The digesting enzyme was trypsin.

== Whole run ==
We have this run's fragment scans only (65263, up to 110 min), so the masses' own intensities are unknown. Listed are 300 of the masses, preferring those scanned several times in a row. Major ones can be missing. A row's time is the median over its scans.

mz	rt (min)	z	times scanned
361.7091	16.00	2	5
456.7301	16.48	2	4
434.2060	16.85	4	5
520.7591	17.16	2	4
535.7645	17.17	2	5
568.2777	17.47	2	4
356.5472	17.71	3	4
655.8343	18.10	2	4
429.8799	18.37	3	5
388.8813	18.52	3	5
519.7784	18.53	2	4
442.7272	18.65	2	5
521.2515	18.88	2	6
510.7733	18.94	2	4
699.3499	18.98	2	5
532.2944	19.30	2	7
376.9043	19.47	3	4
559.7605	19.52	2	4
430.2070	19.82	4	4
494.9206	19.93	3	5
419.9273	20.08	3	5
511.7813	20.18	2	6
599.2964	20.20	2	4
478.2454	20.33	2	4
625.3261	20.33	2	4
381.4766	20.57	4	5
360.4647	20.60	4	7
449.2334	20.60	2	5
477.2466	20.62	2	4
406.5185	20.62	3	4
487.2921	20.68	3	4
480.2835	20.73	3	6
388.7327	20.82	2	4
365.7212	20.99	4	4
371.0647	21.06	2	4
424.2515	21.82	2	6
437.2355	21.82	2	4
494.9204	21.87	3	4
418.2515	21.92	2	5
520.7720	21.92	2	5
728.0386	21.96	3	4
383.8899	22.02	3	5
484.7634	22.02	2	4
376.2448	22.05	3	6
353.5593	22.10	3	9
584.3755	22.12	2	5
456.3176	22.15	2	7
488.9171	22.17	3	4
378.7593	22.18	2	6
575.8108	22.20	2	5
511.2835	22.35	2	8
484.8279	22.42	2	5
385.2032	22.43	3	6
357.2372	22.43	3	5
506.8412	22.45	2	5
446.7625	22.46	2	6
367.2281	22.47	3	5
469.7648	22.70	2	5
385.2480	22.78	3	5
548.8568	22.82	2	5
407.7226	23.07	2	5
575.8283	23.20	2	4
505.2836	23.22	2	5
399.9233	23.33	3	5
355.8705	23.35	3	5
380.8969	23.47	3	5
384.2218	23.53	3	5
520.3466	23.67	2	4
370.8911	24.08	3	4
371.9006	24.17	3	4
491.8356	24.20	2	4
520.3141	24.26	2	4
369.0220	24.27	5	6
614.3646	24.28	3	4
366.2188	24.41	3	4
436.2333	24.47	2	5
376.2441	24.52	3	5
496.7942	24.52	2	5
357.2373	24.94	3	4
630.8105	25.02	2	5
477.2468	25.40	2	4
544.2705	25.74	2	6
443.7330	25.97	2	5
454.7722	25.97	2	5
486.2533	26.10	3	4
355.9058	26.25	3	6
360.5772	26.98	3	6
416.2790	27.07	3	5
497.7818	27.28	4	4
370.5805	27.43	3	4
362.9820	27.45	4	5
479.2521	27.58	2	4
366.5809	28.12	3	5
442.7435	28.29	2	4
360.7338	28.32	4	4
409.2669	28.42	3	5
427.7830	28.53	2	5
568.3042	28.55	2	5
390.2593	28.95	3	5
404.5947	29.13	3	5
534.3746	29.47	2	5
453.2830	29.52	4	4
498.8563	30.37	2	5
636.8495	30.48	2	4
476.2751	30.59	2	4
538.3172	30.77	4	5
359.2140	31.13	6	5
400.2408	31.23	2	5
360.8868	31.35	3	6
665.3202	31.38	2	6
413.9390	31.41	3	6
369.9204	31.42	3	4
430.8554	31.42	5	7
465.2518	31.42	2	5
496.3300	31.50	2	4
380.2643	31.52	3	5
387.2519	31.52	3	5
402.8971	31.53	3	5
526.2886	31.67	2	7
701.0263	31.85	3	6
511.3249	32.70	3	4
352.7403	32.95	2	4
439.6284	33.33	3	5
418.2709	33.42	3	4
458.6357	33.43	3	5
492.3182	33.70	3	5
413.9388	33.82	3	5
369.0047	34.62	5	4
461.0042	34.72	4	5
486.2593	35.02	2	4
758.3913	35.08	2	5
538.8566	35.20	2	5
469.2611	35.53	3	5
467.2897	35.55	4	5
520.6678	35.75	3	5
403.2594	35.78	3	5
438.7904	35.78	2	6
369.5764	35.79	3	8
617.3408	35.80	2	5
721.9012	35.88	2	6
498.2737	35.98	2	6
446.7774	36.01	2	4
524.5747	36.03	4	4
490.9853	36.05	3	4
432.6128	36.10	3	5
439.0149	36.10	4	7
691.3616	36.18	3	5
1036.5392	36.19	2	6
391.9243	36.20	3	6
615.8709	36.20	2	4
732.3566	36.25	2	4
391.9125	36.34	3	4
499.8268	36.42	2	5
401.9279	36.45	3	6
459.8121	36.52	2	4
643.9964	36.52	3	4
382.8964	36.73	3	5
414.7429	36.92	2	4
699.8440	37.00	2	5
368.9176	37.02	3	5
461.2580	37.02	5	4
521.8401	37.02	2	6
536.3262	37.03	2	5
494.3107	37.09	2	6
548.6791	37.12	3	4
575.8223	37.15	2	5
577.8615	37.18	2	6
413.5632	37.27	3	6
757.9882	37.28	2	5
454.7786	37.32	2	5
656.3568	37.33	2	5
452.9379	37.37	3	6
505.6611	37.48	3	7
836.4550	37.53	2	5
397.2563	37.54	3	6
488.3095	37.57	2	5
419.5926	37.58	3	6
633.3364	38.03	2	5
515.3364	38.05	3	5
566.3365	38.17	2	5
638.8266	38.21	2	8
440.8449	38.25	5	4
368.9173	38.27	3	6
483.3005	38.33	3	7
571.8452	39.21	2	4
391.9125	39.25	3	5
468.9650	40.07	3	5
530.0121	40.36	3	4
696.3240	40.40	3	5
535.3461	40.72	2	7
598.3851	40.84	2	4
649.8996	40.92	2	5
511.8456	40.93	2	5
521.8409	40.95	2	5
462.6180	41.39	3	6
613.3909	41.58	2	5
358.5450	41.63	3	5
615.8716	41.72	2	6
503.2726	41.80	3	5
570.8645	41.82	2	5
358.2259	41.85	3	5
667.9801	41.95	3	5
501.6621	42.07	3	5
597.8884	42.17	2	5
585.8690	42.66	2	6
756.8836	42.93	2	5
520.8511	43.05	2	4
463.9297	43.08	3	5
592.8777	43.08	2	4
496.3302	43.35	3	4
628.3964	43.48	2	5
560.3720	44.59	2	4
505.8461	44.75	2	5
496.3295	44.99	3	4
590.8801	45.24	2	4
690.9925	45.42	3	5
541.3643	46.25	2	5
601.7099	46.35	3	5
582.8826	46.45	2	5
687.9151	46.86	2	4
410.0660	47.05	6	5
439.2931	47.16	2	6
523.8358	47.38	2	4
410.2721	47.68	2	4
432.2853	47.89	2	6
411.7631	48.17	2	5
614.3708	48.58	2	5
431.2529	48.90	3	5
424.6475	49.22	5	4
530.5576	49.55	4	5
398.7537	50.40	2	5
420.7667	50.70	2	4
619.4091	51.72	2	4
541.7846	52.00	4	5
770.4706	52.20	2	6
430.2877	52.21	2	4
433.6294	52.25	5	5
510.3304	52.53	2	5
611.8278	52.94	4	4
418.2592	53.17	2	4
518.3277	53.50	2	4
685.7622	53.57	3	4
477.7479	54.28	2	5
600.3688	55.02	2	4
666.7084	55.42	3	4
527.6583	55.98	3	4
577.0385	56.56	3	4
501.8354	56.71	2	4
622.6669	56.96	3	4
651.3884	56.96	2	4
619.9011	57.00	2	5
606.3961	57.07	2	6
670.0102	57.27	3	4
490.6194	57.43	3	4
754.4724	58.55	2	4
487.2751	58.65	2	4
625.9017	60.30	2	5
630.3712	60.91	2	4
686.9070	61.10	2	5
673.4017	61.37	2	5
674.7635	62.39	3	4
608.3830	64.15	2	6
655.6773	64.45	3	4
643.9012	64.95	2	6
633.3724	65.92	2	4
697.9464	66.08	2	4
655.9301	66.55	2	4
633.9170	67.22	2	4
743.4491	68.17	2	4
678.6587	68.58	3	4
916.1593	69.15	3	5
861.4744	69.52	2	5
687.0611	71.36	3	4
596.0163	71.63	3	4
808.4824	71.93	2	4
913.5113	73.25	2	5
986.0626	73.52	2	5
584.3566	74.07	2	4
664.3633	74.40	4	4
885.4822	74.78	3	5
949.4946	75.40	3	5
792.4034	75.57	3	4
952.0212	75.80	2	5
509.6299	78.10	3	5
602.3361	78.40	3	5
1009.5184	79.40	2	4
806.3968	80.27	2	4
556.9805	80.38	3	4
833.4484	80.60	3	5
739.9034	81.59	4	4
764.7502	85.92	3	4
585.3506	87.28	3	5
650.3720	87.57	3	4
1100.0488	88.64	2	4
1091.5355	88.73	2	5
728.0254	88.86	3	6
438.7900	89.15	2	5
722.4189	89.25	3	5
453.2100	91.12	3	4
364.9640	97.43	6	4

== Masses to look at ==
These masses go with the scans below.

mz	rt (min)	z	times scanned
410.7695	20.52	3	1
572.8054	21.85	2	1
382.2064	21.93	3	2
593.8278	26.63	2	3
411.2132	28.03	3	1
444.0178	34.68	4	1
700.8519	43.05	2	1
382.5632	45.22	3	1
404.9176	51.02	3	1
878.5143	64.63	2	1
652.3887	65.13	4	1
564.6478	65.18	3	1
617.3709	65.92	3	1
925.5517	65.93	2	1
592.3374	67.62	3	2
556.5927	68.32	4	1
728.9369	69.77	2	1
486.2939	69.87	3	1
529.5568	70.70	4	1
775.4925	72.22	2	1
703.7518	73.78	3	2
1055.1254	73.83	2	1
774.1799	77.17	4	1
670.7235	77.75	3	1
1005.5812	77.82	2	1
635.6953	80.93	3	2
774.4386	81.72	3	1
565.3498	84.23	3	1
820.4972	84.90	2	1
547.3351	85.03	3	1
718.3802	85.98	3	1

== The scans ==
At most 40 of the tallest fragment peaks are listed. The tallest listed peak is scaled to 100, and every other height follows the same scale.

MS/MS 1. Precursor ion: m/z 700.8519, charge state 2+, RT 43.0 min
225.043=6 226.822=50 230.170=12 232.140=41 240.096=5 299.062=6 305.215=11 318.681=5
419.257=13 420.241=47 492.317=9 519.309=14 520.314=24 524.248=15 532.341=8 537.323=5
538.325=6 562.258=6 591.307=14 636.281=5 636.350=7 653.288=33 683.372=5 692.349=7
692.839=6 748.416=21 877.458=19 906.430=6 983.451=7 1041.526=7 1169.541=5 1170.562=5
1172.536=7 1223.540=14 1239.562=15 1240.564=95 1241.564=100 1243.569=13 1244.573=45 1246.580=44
Fragment annotation: 232.140: y2 +GR | 524.248: y4 +YE | 653.288: y5 +E | 419.257: b1 +(+304.21)-N | 532.341: b2 +I | 748.416: b4 +TD | 877.458: b5 +E | 305.215: whole tag
Candidate sequences:
1. (+304.21)-NITDEYEGR (confident)

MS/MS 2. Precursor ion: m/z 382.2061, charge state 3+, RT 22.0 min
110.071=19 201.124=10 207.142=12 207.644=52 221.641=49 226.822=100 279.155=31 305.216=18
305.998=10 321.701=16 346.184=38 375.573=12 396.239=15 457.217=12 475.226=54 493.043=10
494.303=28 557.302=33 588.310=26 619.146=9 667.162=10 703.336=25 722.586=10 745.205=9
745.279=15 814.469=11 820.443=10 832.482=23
Fragment annotation: 346.184: y3 +GNR | 475.226: y4 +E | 588.310: y5 +I | 703.336: y6 +D | 221.641: b1++ +(+304.21)-H | 557.302: b2 +D | 279.155: b2++ | 457.217: y4-H2O | 110.071: immonium H | 305.216: whole tag
Candidate sequences:
1. (+304.21)-HDIEGNR (confident)

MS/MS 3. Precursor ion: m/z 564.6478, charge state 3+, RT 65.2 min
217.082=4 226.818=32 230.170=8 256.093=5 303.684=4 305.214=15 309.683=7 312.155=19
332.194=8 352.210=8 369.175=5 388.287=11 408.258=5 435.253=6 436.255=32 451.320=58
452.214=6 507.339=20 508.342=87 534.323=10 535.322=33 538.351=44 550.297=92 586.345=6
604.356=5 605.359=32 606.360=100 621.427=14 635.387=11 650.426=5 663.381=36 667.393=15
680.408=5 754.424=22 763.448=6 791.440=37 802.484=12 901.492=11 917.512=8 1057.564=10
Fragment annotation: 451.320: y1 +K(+304.21) | 538.351: y2 +S | 667.393: y3 +E | 754.424: y4 +S | 901.492: y5 +F | 436.255: b1 +(+304.21)-M | 550.297: b2 +N | 663.381: b3 +L | 791.440: b4 +Q | 408.258: a1 | 635.387: a3 | 763.448: a4 | 217.082: internal SE | 305.214: whole tag
Candidate sequences:
1. (+304.21)-MNLQFSESK(+304.21) (confident)

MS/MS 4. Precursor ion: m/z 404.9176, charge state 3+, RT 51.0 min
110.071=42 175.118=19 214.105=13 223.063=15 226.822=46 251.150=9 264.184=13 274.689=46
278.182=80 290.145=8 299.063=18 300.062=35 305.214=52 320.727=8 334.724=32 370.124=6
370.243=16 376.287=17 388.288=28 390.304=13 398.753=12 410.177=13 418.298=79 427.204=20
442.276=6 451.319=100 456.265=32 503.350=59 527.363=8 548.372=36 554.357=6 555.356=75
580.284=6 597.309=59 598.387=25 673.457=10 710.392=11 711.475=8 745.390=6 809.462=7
Fragment annotation: 175.118: y1 +R | 290.145: y2 +D | 427.204: y3 +H | 214.105: y3++ | 597.309: y5 +GL | 710.392: y6 +I | 809.462: y7 +V | 503.350: b2 +(+304.21)-VV | 673.457: b4 +IG | 410.177: y3-NH3 | 580.284: y5-NH3 | 376.287: a1 | 110.071: immonium H | 305.214: whole tag
Candidate sequences:
1. (+304.21)-VVIGLHDR (confident)

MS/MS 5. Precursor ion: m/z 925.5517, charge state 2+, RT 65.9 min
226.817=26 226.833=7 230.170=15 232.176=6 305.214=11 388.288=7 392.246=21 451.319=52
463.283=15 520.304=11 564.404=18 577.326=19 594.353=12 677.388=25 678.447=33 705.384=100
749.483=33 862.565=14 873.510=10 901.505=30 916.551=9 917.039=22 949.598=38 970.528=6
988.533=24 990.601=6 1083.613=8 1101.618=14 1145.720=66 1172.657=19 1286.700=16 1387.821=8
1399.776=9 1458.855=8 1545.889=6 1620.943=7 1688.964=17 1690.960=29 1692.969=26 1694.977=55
Fragment annotation: 451.319: y1 +K(+304.21) | 564.404: y2 +L | 678.447: y3 +N | 749.483: y4 +A | 862.565: y5 +L | 949.598: y6 +S | 1145.720: y8 +PV | 1387.821: y11 +GGQ | 1458.855: y12 +A | 392.246: b1 +(+304.21)-S | 463.283: b2 +A | 520.304: b3 +G | 577.326: b4 +G | 705.384: b5 +Q | 901.505: b7 +PV | 988.533: b8 +S | 1101.618: b9 +L | 1172.657: b10 +A | 1286.700: b11 +N | 1399.776: b12 +L | 970.528: b8-H2O | 1083.613: b9-H2O | 677.388: a5 | 873.510: a7 | 916.551: precursor-H2O++ | 917.039: precursor-NH3++ | 305.214: whole tag
Candidate sequences:
1. (+304.21)-SAGGQPVSLANLK(+304.21) (confident)

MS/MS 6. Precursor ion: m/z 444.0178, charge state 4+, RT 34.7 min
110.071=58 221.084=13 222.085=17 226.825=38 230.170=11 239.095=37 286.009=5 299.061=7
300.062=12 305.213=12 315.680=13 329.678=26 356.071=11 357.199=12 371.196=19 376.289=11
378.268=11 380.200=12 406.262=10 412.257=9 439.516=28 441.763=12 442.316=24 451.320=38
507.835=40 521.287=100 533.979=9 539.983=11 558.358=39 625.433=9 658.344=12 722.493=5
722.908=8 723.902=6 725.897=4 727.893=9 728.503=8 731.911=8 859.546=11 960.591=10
Fragment annotation: 451.320: y1 +K(+304.21) | 442.316: y2++ +K(+304.21) | 507.835: y3++ +M | 558.358: y4++ +T | 406.262: b1 +(+304.21)-T | 521.287: b2 +D | 658.344: b3 +H | 329.678: b3++ | 380.200: b4++ +T | 371.196: b4-H2O++ | 378.268: a1 | 439.516: precursor-H2O++++ | 110.071: immonium H | 305.213: whole tag
Candidate sequences:
1. (+304.21)-TDHTMK(+304.21)K(+304.21) (confident)

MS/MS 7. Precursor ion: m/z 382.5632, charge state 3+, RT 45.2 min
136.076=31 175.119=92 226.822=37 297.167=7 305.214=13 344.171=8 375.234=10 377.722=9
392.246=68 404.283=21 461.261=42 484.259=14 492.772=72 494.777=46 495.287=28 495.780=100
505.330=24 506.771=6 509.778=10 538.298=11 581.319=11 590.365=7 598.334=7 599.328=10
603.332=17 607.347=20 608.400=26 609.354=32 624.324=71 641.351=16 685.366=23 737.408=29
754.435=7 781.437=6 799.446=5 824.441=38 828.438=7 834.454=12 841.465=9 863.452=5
Fragment annotation: none
Candidate sequences: no reliable match

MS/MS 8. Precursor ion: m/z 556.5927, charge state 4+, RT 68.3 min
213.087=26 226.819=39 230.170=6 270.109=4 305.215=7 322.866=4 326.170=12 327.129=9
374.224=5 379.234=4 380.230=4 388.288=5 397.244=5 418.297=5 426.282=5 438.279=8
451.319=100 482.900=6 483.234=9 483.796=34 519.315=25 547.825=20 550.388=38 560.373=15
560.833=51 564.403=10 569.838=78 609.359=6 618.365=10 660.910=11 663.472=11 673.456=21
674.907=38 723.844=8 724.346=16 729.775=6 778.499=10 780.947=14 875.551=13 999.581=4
Fragment annotation: 451.319: y1 +K(+304.21) | 550.388: y2 +V | 663.472: y3 +L | 778.499: y4 +D | 875.551: y5 +P | 438.279: y5++ | 426.282: b2++ +(+304.21)-K(+304.21)N | 483.796: b3++ +D | 519.315: b4++ +A | 569.838: b5++ +T | 618.365: b6++ +P | 674.907: b7++ +L | 780.947: b9++ +PD | 560.833: b5-H2O++ | 609.359: b6-H2O++ | 213.087: internal PD | 326.170: internal LPD | 305.215: whole tag
Candidate sequences:
1. (+304.21)-K(+304.21)NDATPLPDLVK(+304.21) (confident)

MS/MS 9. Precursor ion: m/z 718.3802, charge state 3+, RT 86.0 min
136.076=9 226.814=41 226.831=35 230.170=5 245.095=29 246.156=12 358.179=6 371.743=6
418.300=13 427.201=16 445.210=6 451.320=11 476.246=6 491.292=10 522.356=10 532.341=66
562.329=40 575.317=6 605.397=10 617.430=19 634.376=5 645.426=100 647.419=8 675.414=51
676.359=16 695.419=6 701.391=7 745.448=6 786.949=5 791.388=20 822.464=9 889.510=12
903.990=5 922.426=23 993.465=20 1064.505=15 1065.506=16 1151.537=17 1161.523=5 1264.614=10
Fragment annotation: 246.156: y2 +AR | 476.246: y4 +TE | 575.317: y5 +V | 676.359: y6 +T | 791.388: y7 +D | 922.426: y8 +M | 993.465: y9 +A | 1064.505: y10 +A | 1151.537: y11 +S | 1264.614: y12 +L | 418.300: b1 +(+304.21)-L | 532.341: b2 +N | 645.426: b3 +I | 889.510: b5 +PM(+15.99) | 617.430: a3 | 245.095: internal PM(+15.99) | 358.179: internal IPM(+15.99) | 445.210: internal PM(+15.99)LS | 1065.506: y10 13C
Candidate sequences:
1. (+304.21)-LNIPM(+15.99)LSAAMDTVTEAR (confident)

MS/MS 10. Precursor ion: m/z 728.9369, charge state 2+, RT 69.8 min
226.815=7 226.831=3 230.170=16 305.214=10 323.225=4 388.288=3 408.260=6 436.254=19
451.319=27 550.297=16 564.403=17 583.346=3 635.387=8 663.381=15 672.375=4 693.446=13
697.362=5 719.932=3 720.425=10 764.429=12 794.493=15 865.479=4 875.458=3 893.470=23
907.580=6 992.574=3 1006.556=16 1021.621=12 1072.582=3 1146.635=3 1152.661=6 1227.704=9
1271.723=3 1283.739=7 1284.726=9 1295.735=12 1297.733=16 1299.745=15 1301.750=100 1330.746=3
Fragment annotation: 451.319: y1 +K(+304.21) | 564.403: y2 +L | 693.446: y3 +E | 794.493: y4 +T | 907.580: y5 +L | 1021.621: y6 +N | 436.254: b1 +(+304.21)-M | 550.297: b2 +N | 663.381: b3 +L | 764.429: b4 +T | 893.470: b5 +E | 1006.556: b6 +L | 875.458: b5-H2O | 408.260: a1 | 635.387: a3 | 865.479: a5 | 719.932: precursor-H2O++ | 720.425: precursor-NH3++ | 305.214: whole tag
Candidate sequences:
1. (+304.21)-MNLTELK(+304.21) (fairly confident)

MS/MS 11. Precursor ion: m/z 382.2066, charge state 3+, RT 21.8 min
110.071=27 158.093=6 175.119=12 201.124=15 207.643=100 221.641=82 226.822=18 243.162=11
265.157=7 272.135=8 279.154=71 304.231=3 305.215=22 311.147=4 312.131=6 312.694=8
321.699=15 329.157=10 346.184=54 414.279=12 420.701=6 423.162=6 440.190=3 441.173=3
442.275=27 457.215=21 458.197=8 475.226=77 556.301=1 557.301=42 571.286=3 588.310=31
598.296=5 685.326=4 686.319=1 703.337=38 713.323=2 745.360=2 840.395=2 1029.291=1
The same precursor as scan 2 and at about the same time. Shared peaks include that scan's b1++, b2, b2++, y3, y4, y5 and y6.
Fragment annotation: 175.119: y1 +R | 346.184: y3 +GN | 475.226: y4 +E | 588.310: y5 +I | 703.337: y6 +D | 442.275: b1 +(+304.21)-H | 221.641: b1++ | 557.301: b2 +D | 279.154: b2++ | 158.093: y1-NH3 | 272.135: y2-NH3 | 329.157: y3-NH3 | 457.215: y4-H2O | 458.197: y4-NH3 | 571.286: y5-NH3 | 685.326: y6-H2O | 414.279: a1 | 110.071: immonium H | 305.215: whole tag
Candidate sequences:
1. (+304.21)-HDIEGNR (confident)

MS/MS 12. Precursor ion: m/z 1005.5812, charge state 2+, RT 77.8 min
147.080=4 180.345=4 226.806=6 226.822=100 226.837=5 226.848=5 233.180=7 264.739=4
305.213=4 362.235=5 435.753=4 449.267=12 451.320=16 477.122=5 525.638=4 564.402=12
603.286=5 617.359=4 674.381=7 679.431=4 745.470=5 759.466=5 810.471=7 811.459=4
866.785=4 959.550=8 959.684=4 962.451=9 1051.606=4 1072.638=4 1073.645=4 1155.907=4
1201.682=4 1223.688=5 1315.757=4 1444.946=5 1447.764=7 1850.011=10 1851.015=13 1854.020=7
Fragment annotation: 451.320: y1 +K(+304.21) | 564.402: y2 +I | 679.431: y3 +D | 810.471: y4 +M | 1051.606: y6 +LQ | 1223.688: y8 +TA | 362.235: b1 +(+304.21)-G | 449.267: b2 +S | 617.359: b4 +PA | 674.381: b5 +G | 959.550: b8 +ITA | 1072.638: b9 +L | 305.213: whole tag | 1073.645: b9 13C
Candidate sequences:
1. (+304.21)-GSPAGITALQMDIK(+304.21) (confident)

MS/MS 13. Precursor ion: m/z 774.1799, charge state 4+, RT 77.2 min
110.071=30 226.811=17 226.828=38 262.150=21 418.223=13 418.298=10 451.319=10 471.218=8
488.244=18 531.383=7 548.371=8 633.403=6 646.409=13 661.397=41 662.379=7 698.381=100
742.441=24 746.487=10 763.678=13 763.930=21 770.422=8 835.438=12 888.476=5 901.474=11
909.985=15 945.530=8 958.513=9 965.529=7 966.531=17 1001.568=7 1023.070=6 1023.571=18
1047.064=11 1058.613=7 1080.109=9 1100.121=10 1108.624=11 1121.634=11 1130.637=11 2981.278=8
Fragment annotation: 262.150: y2 +SR | 488.244: y4 +PE | 698.381: y6 +PL | 835.438: y7 +H | 418.223: y7++ | 418.298: b1 +(+304.21)-L | 531.383: b2 +L | 646.409: b3 +D | 909.985: b13++ | 966.531: b14++ +I | 1023.070: b15++ +L | 471.218: y4-NH3 | 901.474: b13-NH3++ | 110.071: immonium H
Candidate sequences:
1. (+304.21)-LLDQ(+0.98)ARYSSRPPEILLTHPLPESR (fairly confident)

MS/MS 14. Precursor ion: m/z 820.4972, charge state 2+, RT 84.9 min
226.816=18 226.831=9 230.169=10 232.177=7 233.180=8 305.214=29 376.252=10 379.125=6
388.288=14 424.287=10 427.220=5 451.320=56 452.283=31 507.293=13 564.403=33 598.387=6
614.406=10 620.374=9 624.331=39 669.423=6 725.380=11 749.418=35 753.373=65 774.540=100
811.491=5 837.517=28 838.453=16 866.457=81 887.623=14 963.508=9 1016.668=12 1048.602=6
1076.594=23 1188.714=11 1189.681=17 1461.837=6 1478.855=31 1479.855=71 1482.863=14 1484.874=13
Fragment annotation: 451.320: y1 +K(+304.21) | 564.403: y2 +L | 774.540: y4 +PI | 887.623: y5 +L | 1016.668: y6 +E | 1188.714: y8 +GD | 452.283: b1 +(+304.21)-F | 624.331: b3 +GD | 753.373: b4 +E | 866.457: b5 +L | 963.508: b6 +P | 1076.594: b7 +I | 1189.681: b8 +L | 424.287: a1 | 725.380: a4 | 1048.602: a7 | 811.491: precursor-H2O++ | 305.214: whole tag
Candidate sequences:
1. (+304.21)-FGDELPILK(+304.21) (confident)

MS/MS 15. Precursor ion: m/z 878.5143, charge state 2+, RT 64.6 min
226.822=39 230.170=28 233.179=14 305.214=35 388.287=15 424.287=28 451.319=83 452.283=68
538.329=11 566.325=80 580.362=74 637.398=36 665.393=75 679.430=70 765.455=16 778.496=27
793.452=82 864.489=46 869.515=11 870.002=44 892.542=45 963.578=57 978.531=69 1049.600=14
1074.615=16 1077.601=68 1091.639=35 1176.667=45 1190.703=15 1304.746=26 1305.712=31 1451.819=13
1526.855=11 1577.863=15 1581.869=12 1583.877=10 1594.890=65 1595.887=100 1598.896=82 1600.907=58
Fragment annotation: 451.319: y1 +K(+304.21) | 580.362: y2 +E | 679.430: y3 +V | 778.496: y4 +V | 892.542: y5 +N | 963.578: y6 +A | 1091.639: y7 +Q | 1190.703: y8 +V | 1304.746: y9 +N | 452.283: b1 +(+304.21)-F | 566.325: b2 +N | 665.393: b3 +V | 793.452: b4 +Q | 864.489: b5 +A | 978.531: b6 +N | 1077.601: b7 +V | 1176.667: b8 +V | 1305.712: b9 +E | 1074.615: y7-NH3 | 424.287: a1 | 538.329: a2 | 637.398: a3 | 765.455: a4 | 1049.600: a7 | 869.515: precursor-H2O++ | 870.002: precursor-NH3++ | 305.214: whole tag
Candidate sequences:
1. (+304.21)-FNVQANVVEK(+304.21) (confident)

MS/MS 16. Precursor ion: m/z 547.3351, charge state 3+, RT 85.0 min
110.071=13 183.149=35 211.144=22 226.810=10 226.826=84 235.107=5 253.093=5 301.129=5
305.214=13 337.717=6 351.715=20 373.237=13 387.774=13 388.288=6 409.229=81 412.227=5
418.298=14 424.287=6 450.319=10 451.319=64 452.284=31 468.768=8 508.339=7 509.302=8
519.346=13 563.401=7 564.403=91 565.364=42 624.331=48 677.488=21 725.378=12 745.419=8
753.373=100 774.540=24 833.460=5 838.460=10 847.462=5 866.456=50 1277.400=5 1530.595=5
The same neutral mass as scan 14, in a different charge state and at about the same time. Shared peaks include that scan's b1, b3, b4, b5, y1, y2 and y4.
Fragment annotation: 451.319: y1 +K(+304.21) | 564.403: y2 +L | 677.488: y3 +I | 774.540: y4 +P | 387.774: y4++ | 452.284: b1 +(+304.21)-F | 509.302: b2 +G | 624.331: b3 +D | 753.373: b4 +E | 866.456: b5 +L | 424.287: a1 | 725.378: a4 | 838.460: a5 | 183.149: internal LP-CO | 211.144: internal LP | 305.214: whole tag
Candidate sequences:
1. (+304.21)-FGDELPILK(+304.21) (confident)

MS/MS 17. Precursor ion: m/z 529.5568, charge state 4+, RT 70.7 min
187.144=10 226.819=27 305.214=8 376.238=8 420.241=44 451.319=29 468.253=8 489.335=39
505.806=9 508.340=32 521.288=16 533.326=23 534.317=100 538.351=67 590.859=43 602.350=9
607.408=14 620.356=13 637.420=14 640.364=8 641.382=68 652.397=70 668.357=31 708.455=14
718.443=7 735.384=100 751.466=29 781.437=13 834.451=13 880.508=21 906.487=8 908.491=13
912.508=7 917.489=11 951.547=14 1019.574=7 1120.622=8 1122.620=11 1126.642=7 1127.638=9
Fragment annotation: 505.806: y6++ | 534.317: y7++ +G | 590.859: y8++ +L | 641.382: y9++ +T | 420.241: b1 +(+304.21)-D | 533.326: b2 +L | 620.356: b3 +S | 735.384: b4 +D | 834.451: b5 +V | 602.350: b3-H2O | 917.489: b6-H2O | 305.214: whole tag
Candidate sequences:
1. (+304.21)-DLSDVTLGQFAGK(+304.21)R (confident)
Likely co-fragmented peptide: (+304.21)-DTFIPTVGK(+304.21) (3+, m/z 529.32): 451.319: y1 | 508.340: y2 | 521.288: b2 | 607.408: y3 | 668.357: b3 | 708.455: y4 | 781.437: b4

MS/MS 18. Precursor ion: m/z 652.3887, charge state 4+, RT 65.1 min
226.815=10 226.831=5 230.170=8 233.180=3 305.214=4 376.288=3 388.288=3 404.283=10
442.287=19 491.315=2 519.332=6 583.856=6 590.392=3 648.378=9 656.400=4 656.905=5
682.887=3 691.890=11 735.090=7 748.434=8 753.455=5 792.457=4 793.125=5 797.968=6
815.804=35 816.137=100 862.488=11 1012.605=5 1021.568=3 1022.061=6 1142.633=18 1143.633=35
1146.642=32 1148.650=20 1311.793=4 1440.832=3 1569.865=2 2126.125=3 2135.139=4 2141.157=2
Fragment annotation: 442.287: y4++ | 1012.605: y5 +E | 1311.793: y8 +SLV | 656.400: y8++ | 1440.832: y9 +E | 1569.865: y10 +E | 735.090: y13+++ +SNK(+304.21) | 404.283: b1 +(+304.21)-V | 491.315: b2 +S | 519.332: b4++ +NK(+304.21) | 583.856: b5++ +E | 648.378: b6++ +E | 691.890: b7++ +S | 748.434: b8++ +L | 797.968: b9++ +V | 862.488: b10++ +E | 590.392: y2-NH3 | 753.455: y3-NH3 | 682.887: b7-H2O++ | 376.288: a1 | 305.214: whole tag | 656.905: y8++ 13C
Candidate sequences:
1. (+304.21)-VSNK(+304.21)EESLVEIYK(+304.21)R (confident)

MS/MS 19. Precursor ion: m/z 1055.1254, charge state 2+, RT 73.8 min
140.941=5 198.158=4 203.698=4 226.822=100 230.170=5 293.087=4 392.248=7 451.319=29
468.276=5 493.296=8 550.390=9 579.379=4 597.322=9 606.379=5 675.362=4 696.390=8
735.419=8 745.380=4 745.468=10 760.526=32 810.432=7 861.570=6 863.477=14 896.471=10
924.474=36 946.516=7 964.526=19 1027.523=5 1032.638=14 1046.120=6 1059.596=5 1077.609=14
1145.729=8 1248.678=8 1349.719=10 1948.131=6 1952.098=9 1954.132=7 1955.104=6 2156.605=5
Fragment annotation: 451.319: y1 +K(+304.21) | 550.390: y2 +V | 760.526: y4 +PL | 861.570: y5 +T | 1032.638: y7 +GN | 1145.729: y8 +I | 392.248: b1 +(+304.21)-S | 493.296: b2 +T | 606.379: b3 +L | 735.419: b4 +E | 863.477: b5 +Q | 964.526: b6 +T | 1077.609: b7 +I | 1248.678: b9 +GN | 1349.719: b10 +T | 946.516: b6-H2O | 1059.596: b7-H2O | 1046.120: precursor-H2O++
Candidate sequences:
1. (+304.21)-STLEQTIGNTPLVK(+304.21) (confident)

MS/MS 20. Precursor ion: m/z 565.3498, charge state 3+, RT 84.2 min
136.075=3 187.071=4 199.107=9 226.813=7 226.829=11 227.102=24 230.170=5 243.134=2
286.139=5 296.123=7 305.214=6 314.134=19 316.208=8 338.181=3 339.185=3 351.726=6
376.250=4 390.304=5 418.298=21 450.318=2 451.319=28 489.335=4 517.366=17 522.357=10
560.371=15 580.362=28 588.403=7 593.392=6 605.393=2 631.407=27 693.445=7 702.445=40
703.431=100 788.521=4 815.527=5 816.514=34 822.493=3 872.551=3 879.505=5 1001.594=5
Fragment annotation: 451.319: y1 +K(+304.21) | 580.362: y2 +E | 693.445: y3 +I | 822.493: y4 +Q(+0.98) | 879.505: y5 +G | 376.250: b1 +(+304.21)-A | 489.335: b2 +L | 560.371: b3 +A | 631.407: b4 +A | 702.445: b5 +A | 815.527: b6 +L | 872.551: b7 +G | 1001.594: b8 +Q(+0.98) | 305.214: whole tag
Candidate sequences:
1. (+304.21)-ALAAALGQ(+0.98)IEK(+304.21) (confident)

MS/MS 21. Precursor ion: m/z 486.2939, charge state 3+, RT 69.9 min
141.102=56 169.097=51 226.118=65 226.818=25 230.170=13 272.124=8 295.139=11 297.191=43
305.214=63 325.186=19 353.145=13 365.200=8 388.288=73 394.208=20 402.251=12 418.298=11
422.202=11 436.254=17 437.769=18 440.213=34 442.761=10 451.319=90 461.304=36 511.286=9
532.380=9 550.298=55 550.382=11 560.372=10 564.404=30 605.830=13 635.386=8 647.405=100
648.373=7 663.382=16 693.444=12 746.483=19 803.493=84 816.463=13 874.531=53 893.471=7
Same neutral mass as scan 10, at another charge and at about the same time. Shared peaks include that scan's b1, b2, b3, b5, y1, y2 and y3.
Fragment annotation: 451.319: y1 +K(+304.21) | 564.404: y2 +L | 693.444: y3 +E | 436.254: b1 +(+304.21)-M | 550.298: b2 +N | 663.382: b3 +L | 893.471: b5 +TE | 635.386: a3 | 305.214: whole tag
Candidate sequences:
1. (+304.21)-MNLTELK(+304.21) (fairly confident)

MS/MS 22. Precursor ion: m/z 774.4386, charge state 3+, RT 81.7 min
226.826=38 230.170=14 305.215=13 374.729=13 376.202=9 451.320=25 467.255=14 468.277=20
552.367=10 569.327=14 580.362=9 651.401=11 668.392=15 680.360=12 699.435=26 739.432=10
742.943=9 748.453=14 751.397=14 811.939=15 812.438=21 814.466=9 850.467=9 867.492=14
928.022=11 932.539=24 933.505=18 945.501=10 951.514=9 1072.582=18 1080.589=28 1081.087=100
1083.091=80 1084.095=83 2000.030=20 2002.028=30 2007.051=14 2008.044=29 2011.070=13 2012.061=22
Fragment annotation: 451.320: y1 +K(+304.21) | 552.367: y2 +T | 699.435: y3 +F | 814.466: y4 +D | 468.277: b1 +(+304.21)-Y | 569.327: b2 +T | 668.392: b3 +V | 739.432: b4 +A | 867.492: b5 +Q | 811.939: b11++ | 850.467: b5-NH3 | 305.215: whole tag | 812.438: b11++ 13C
Candidate sequences:
1. (+304.21)-YTVAQLLEREDFTK(+304.21) (confident)
Likely co-fragmented peptide: (+304.21)-LM(+15.99)DAVTYYLPSPAEK(+304.21) (3+, m/z 774.76): 580.362: y2 | 651.401: y3 | 680.360: b3 | 748.453: y4 | 751.397: b4 | 932.539: y6 | 951.514: b6

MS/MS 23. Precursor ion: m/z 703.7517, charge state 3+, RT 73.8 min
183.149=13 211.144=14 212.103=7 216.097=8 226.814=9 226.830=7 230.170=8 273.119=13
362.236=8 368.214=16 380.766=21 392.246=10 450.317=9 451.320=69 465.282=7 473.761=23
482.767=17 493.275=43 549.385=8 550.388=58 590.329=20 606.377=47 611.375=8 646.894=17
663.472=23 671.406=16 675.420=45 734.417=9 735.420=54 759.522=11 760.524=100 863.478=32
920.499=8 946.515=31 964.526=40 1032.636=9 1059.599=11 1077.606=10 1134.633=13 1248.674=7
Same neutral mass as scan 19, in a different charge state and at about the same time. Recurring here: scan 19's b5, b6, b7, b9, y1, y2, y4 and y7.
Fragment annotation: 451.320: y1 +K(+304.21) | 550.388: y2 +V | 663.472: y3 +L | 760.524: y4 +P | 380.766: y4++ | 1032.636: y7 +GNT | 392.246: b1 +(+304.21)-S | 606.377: b3 +TL | 735.420: b4 +E | 863.478: b5 +Q | 964.526: b6 +T | 1077.606: b7 +I | 1134.633: b8 +G | 1248.674: b9 +N | 946.515: b6-H2O | 1059.599: b7-H2O | 183.149: internal PL-CO | 211.144: internal PL | 216.097: internal NT | 273.119: internal GNT
Candidate sequences:
1. (+304.21)-STLEQTIGNTPLVK(+304.21) (confident)

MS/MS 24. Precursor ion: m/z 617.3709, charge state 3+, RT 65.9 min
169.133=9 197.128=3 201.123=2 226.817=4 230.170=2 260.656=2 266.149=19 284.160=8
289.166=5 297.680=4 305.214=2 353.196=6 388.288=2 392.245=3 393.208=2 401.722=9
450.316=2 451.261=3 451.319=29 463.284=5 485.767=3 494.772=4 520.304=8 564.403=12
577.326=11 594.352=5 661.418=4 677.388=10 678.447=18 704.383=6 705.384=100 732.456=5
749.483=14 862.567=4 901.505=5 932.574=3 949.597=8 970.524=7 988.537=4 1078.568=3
Same neutral mass as scan 5, in a different charge state and at about the same time. Shared peaks include scan 5's b7, b8, y1, y2, y3, y4, y5 and y6.
Fragment annotation: 451.319: y1 +K(+304.21) | 564.403: y2 +L | 678.447: y3 +N | 749.483: y4 +A | 862.567: y5 +L | 949.597: y6 +S | 392.245: b1 +(+304.21)-S | 463.284: b2 +A | 520.304: b3 +G | 577.326: b4 +G | 705.384: b5 +Q | 901.505: b7 +PV | 988.537: b8 +S | 661.418: y3-NH3 | 732.456: y4-NH3 | 932.574: y6-NH3 | 970.524: b8-H2O | 677.388: a5 | 169.133: internal PV-CO | 197.128: internal PV | 201.123: internal SL | 266.149: internal PVS-H2O | 284.160: internal PVS | 305.214: whole tag
Candidate sequences:
1. (+304.21)-SAGGQPVSLANLK(+304.21) (confident)

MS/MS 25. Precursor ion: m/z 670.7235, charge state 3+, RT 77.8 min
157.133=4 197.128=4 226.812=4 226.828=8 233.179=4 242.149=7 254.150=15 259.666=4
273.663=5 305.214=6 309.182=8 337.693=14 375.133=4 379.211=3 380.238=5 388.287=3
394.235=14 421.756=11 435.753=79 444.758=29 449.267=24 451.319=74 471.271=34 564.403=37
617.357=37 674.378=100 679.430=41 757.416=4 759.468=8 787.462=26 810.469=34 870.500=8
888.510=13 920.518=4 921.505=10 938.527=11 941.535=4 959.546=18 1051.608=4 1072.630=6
The same neutral mass as scan 12, in a different charge state and at about the same time. Shared peaks include scan 12's b5, b8, b9, y1, y2, y3, y4 and y6.
Fragment annotation: 451.319: y1 +K(+304.21) | 564.403: y2 +I | 679.430: y3 +D | 810.469: y4 +M | 938.527: y5 +Q | 1051.608: y6 +L | 449.267: b2 +(+304.21)-GS | 617.357: b4 +PA | 674.378: b5 +G | 787.462: b6 +I | 888.510: b7 +T | 959.546: b8 +A | 1072.630: b9 +L | 920.518: y5-H2O | 921.505: y5-NH3 | 870.500: b7-H2O | 941.535: b8-H2O | 759.468: a6 | 242.149: internal LQ | 375.133: internal QMD | 305.214: whole tag
Candidate sequences:
1. (+304.21)-GSPAGITALQMDIK(+304.21) (confident)

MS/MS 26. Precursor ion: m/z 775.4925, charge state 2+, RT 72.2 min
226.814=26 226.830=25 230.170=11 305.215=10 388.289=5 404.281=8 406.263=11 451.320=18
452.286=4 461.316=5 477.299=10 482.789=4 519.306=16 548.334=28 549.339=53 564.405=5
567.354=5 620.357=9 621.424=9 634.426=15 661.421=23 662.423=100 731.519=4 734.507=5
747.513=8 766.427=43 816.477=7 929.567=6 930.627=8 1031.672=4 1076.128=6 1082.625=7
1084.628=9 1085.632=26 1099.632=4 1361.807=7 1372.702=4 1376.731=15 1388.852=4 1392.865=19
Fragment annotation: 451.320: y1 +K(+304.21) | 564.405: y2 +L | 621.424: y3 +G | 734.507: y4 +I | 930.627: y6 +PV | 1031.672: y7 +T | 404.281: b1 +(+304.21)-V | 519.306: b2 +D | 620.357: b3 +T | 816.477: b5 +PV | 929.567: b6 +I | 305.215: whole tag
Candidate sequences:
1. (+304.21)-VDTPVIGLK(+304.21) (confident)

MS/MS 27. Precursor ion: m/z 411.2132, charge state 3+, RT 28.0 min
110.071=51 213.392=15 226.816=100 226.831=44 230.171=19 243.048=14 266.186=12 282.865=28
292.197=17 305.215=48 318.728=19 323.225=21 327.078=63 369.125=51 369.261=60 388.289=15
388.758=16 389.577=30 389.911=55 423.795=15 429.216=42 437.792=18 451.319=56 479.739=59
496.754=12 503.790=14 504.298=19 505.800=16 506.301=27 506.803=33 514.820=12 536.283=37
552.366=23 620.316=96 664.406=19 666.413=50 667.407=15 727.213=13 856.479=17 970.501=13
Fragment annotation: none
Candidate sequences: no reliable match

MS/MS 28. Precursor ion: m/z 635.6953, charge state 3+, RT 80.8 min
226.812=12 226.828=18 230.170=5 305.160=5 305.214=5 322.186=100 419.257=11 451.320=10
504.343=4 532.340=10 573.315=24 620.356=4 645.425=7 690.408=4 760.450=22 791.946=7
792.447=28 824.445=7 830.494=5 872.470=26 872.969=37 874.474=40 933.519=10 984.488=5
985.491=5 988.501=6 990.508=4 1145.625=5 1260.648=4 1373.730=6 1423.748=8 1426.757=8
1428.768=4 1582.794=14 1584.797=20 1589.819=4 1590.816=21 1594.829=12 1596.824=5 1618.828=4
Fragment annotation: 322.186: y2 +FR | 1145.625: y6 | 573.315: y6++ | 1260.648: y7 +D | 1373.730: y8 +L | 419.257: b1 +(+304.21)-N | 532.340: b2 +I | 645.425: b3 +L | 760.450: b4 +D | 792.447: b8++ | 305.160: y2-NH3 | 504.343: a2 | 824.445: internal DFEK(+304.21) | 305.214: whole tag
Candidate sequences:
1. (+304.21)-NILDFEK(+304.21)DFR (confident)

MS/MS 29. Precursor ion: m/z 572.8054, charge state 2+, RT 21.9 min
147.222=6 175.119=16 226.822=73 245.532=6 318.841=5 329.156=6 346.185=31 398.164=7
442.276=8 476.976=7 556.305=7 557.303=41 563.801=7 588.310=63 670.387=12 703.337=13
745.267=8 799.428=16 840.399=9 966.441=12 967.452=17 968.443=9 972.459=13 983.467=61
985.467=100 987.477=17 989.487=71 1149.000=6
Same neutral mass as scan 2, in a different charge state and at about the same time. Shared peaks include that scan's b2, y3, y5 and y6.
Fragment annotation: 175.119: y1 +R | 346.185: y3 +GN | 588.310: y5 +IE | 703.337: y6 +D | 442.276: b1 +(+304.21)-H | 557.303: b2 +D | 670.387: b3 +I | 799.428: b4 +E | 329.156: y3-NH3 | 563.801: precursor-H2O++
Candidate sequences:
1. (+304.21)-HDIEGNR (confident)

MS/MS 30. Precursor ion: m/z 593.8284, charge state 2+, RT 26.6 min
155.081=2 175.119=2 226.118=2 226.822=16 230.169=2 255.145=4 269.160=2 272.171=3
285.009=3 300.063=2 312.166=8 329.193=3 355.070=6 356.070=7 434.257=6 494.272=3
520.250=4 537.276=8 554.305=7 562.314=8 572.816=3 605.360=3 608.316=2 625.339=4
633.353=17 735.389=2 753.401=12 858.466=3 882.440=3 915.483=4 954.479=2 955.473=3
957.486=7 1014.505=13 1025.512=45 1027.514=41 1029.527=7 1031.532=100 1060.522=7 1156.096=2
Fragment annotation: 175.119: y1 +R | 272.171: y2 +P | 329.193: y3 +G | 554.305: y5 +PQ | 625.339: y6 +A | 753.401: y7 +Q | 434.257: b1 +(+304.21)-E | 562.314: b2 +Q | 633.353: b3 +A | 858.466: b5 +PQ | 915.483: b6 +G | 255.145: y2-NH3 | 312.166: y3-NH3 | 537.276: y5-NH3 | 608.316: y6-NH3 | 605.360: a3
Candidate sequences:
1. (+304.21)-EQAPQGPR (confident)

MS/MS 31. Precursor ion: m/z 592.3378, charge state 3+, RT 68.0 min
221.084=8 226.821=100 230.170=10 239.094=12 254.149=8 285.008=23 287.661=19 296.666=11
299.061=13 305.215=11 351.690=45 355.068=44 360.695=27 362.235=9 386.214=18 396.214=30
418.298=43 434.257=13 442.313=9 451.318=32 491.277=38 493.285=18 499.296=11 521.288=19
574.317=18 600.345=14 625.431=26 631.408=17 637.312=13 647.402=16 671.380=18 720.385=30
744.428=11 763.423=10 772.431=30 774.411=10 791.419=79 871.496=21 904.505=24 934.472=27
Fragment annotation: 386.214: y4 | 499.296: y5 +L | 600.345: y6 +T | 671.380: y7 +A | 772.431: y8 +T | 871.496: y9 +V | 362.235: b1 +(+304.21)-G | 491.277: b2 +E | 720.385: b4 +TQ | 791.419: b5 +A | 904.505: b6 +L | 574.317: b3-H2O | 763.423: a5 | 254.149: internal LGT(-18.01) | 305.215: whole tag
Candidate sequences:
1. (+304.21)-GETQALVTATLGT(-18.01)AR (fairly confident)

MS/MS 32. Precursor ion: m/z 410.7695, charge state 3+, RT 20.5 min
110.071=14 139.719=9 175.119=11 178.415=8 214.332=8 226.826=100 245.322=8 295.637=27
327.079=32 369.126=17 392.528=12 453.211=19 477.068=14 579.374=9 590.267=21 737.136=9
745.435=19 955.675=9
Fragment annotation: none
Candidate sequences: unidentified

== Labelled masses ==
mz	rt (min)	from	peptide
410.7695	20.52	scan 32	unknown
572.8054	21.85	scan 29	(+304.21)-HDIEGNR
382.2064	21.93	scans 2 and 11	(+304.21)-HDIEGNR
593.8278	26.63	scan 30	(+304.21)-EQAPQGPR
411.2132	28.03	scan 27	unknown
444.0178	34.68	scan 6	(+304.21)-TDHTMK(+304.21)K(+304.21)
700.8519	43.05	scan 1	(+304.21)-NITDEYEGR
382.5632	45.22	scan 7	unknown
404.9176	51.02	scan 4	(+304.21)-VVIGLHDR
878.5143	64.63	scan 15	(+304.21)-FNVQANVVEK(+304.21)
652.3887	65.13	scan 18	(+304.21)-VSNK(+304.21)EESLVEIYK(+304.21)R
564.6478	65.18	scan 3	(+304.21)-MNLQFSESK(+304.21)
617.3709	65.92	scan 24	(+304.21)-SAGGQPVSLANLK(+304.21)
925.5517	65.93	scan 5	(+304.21)-SAGGQPVSLANLK(+304.21)
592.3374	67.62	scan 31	(+304.21)-GETQALVTATLGT(-18.01)AR
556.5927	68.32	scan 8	(+304.21)-K(+304.21)NDATPLPDLVK(+304.21)
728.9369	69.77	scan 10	(+304.21)-MNLTELK(+304.21)
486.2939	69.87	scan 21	(+304.21)-MNLTELK(+304.21)
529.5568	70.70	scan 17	(+304.21)-DLSDVTLGQFAGK(+304.21)R
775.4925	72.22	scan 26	(+304.21)-VDTPVIGLK(+304.21)
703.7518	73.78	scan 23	(+304.21)-STLEQTIGNTPLVK(+304.21)
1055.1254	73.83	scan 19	(+304.21)-STLEQTIGNTPLVK(+304.21)
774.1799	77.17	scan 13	(+304.21)-LLDQ(+0.98)ARYSSRPPEILLTHPLPESR
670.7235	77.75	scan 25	(+304.21)-GSPAGITALQMDIK(+304.21)
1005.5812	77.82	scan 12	(+304.21)-GSPAGITALQMDIK(+304.21)
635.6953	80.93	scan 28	(+304.21)-NILDFEK(+304.21)DFR
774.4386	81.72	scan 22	(+304.21)-YTVAQLLEREDFTK(+304.21)
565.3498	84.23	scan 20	(+304.21)-ALAAALGQ(+0.98)IEK(+304.21)
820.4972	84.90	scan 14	(+304.21)-FGDELPILK(+304.21)
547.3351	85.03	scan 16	(+304.21)-FGDELPILK(+304.21)
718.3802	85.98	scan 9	(+304.21)-LNIPM(+15.99)LSAAMDTVTEAR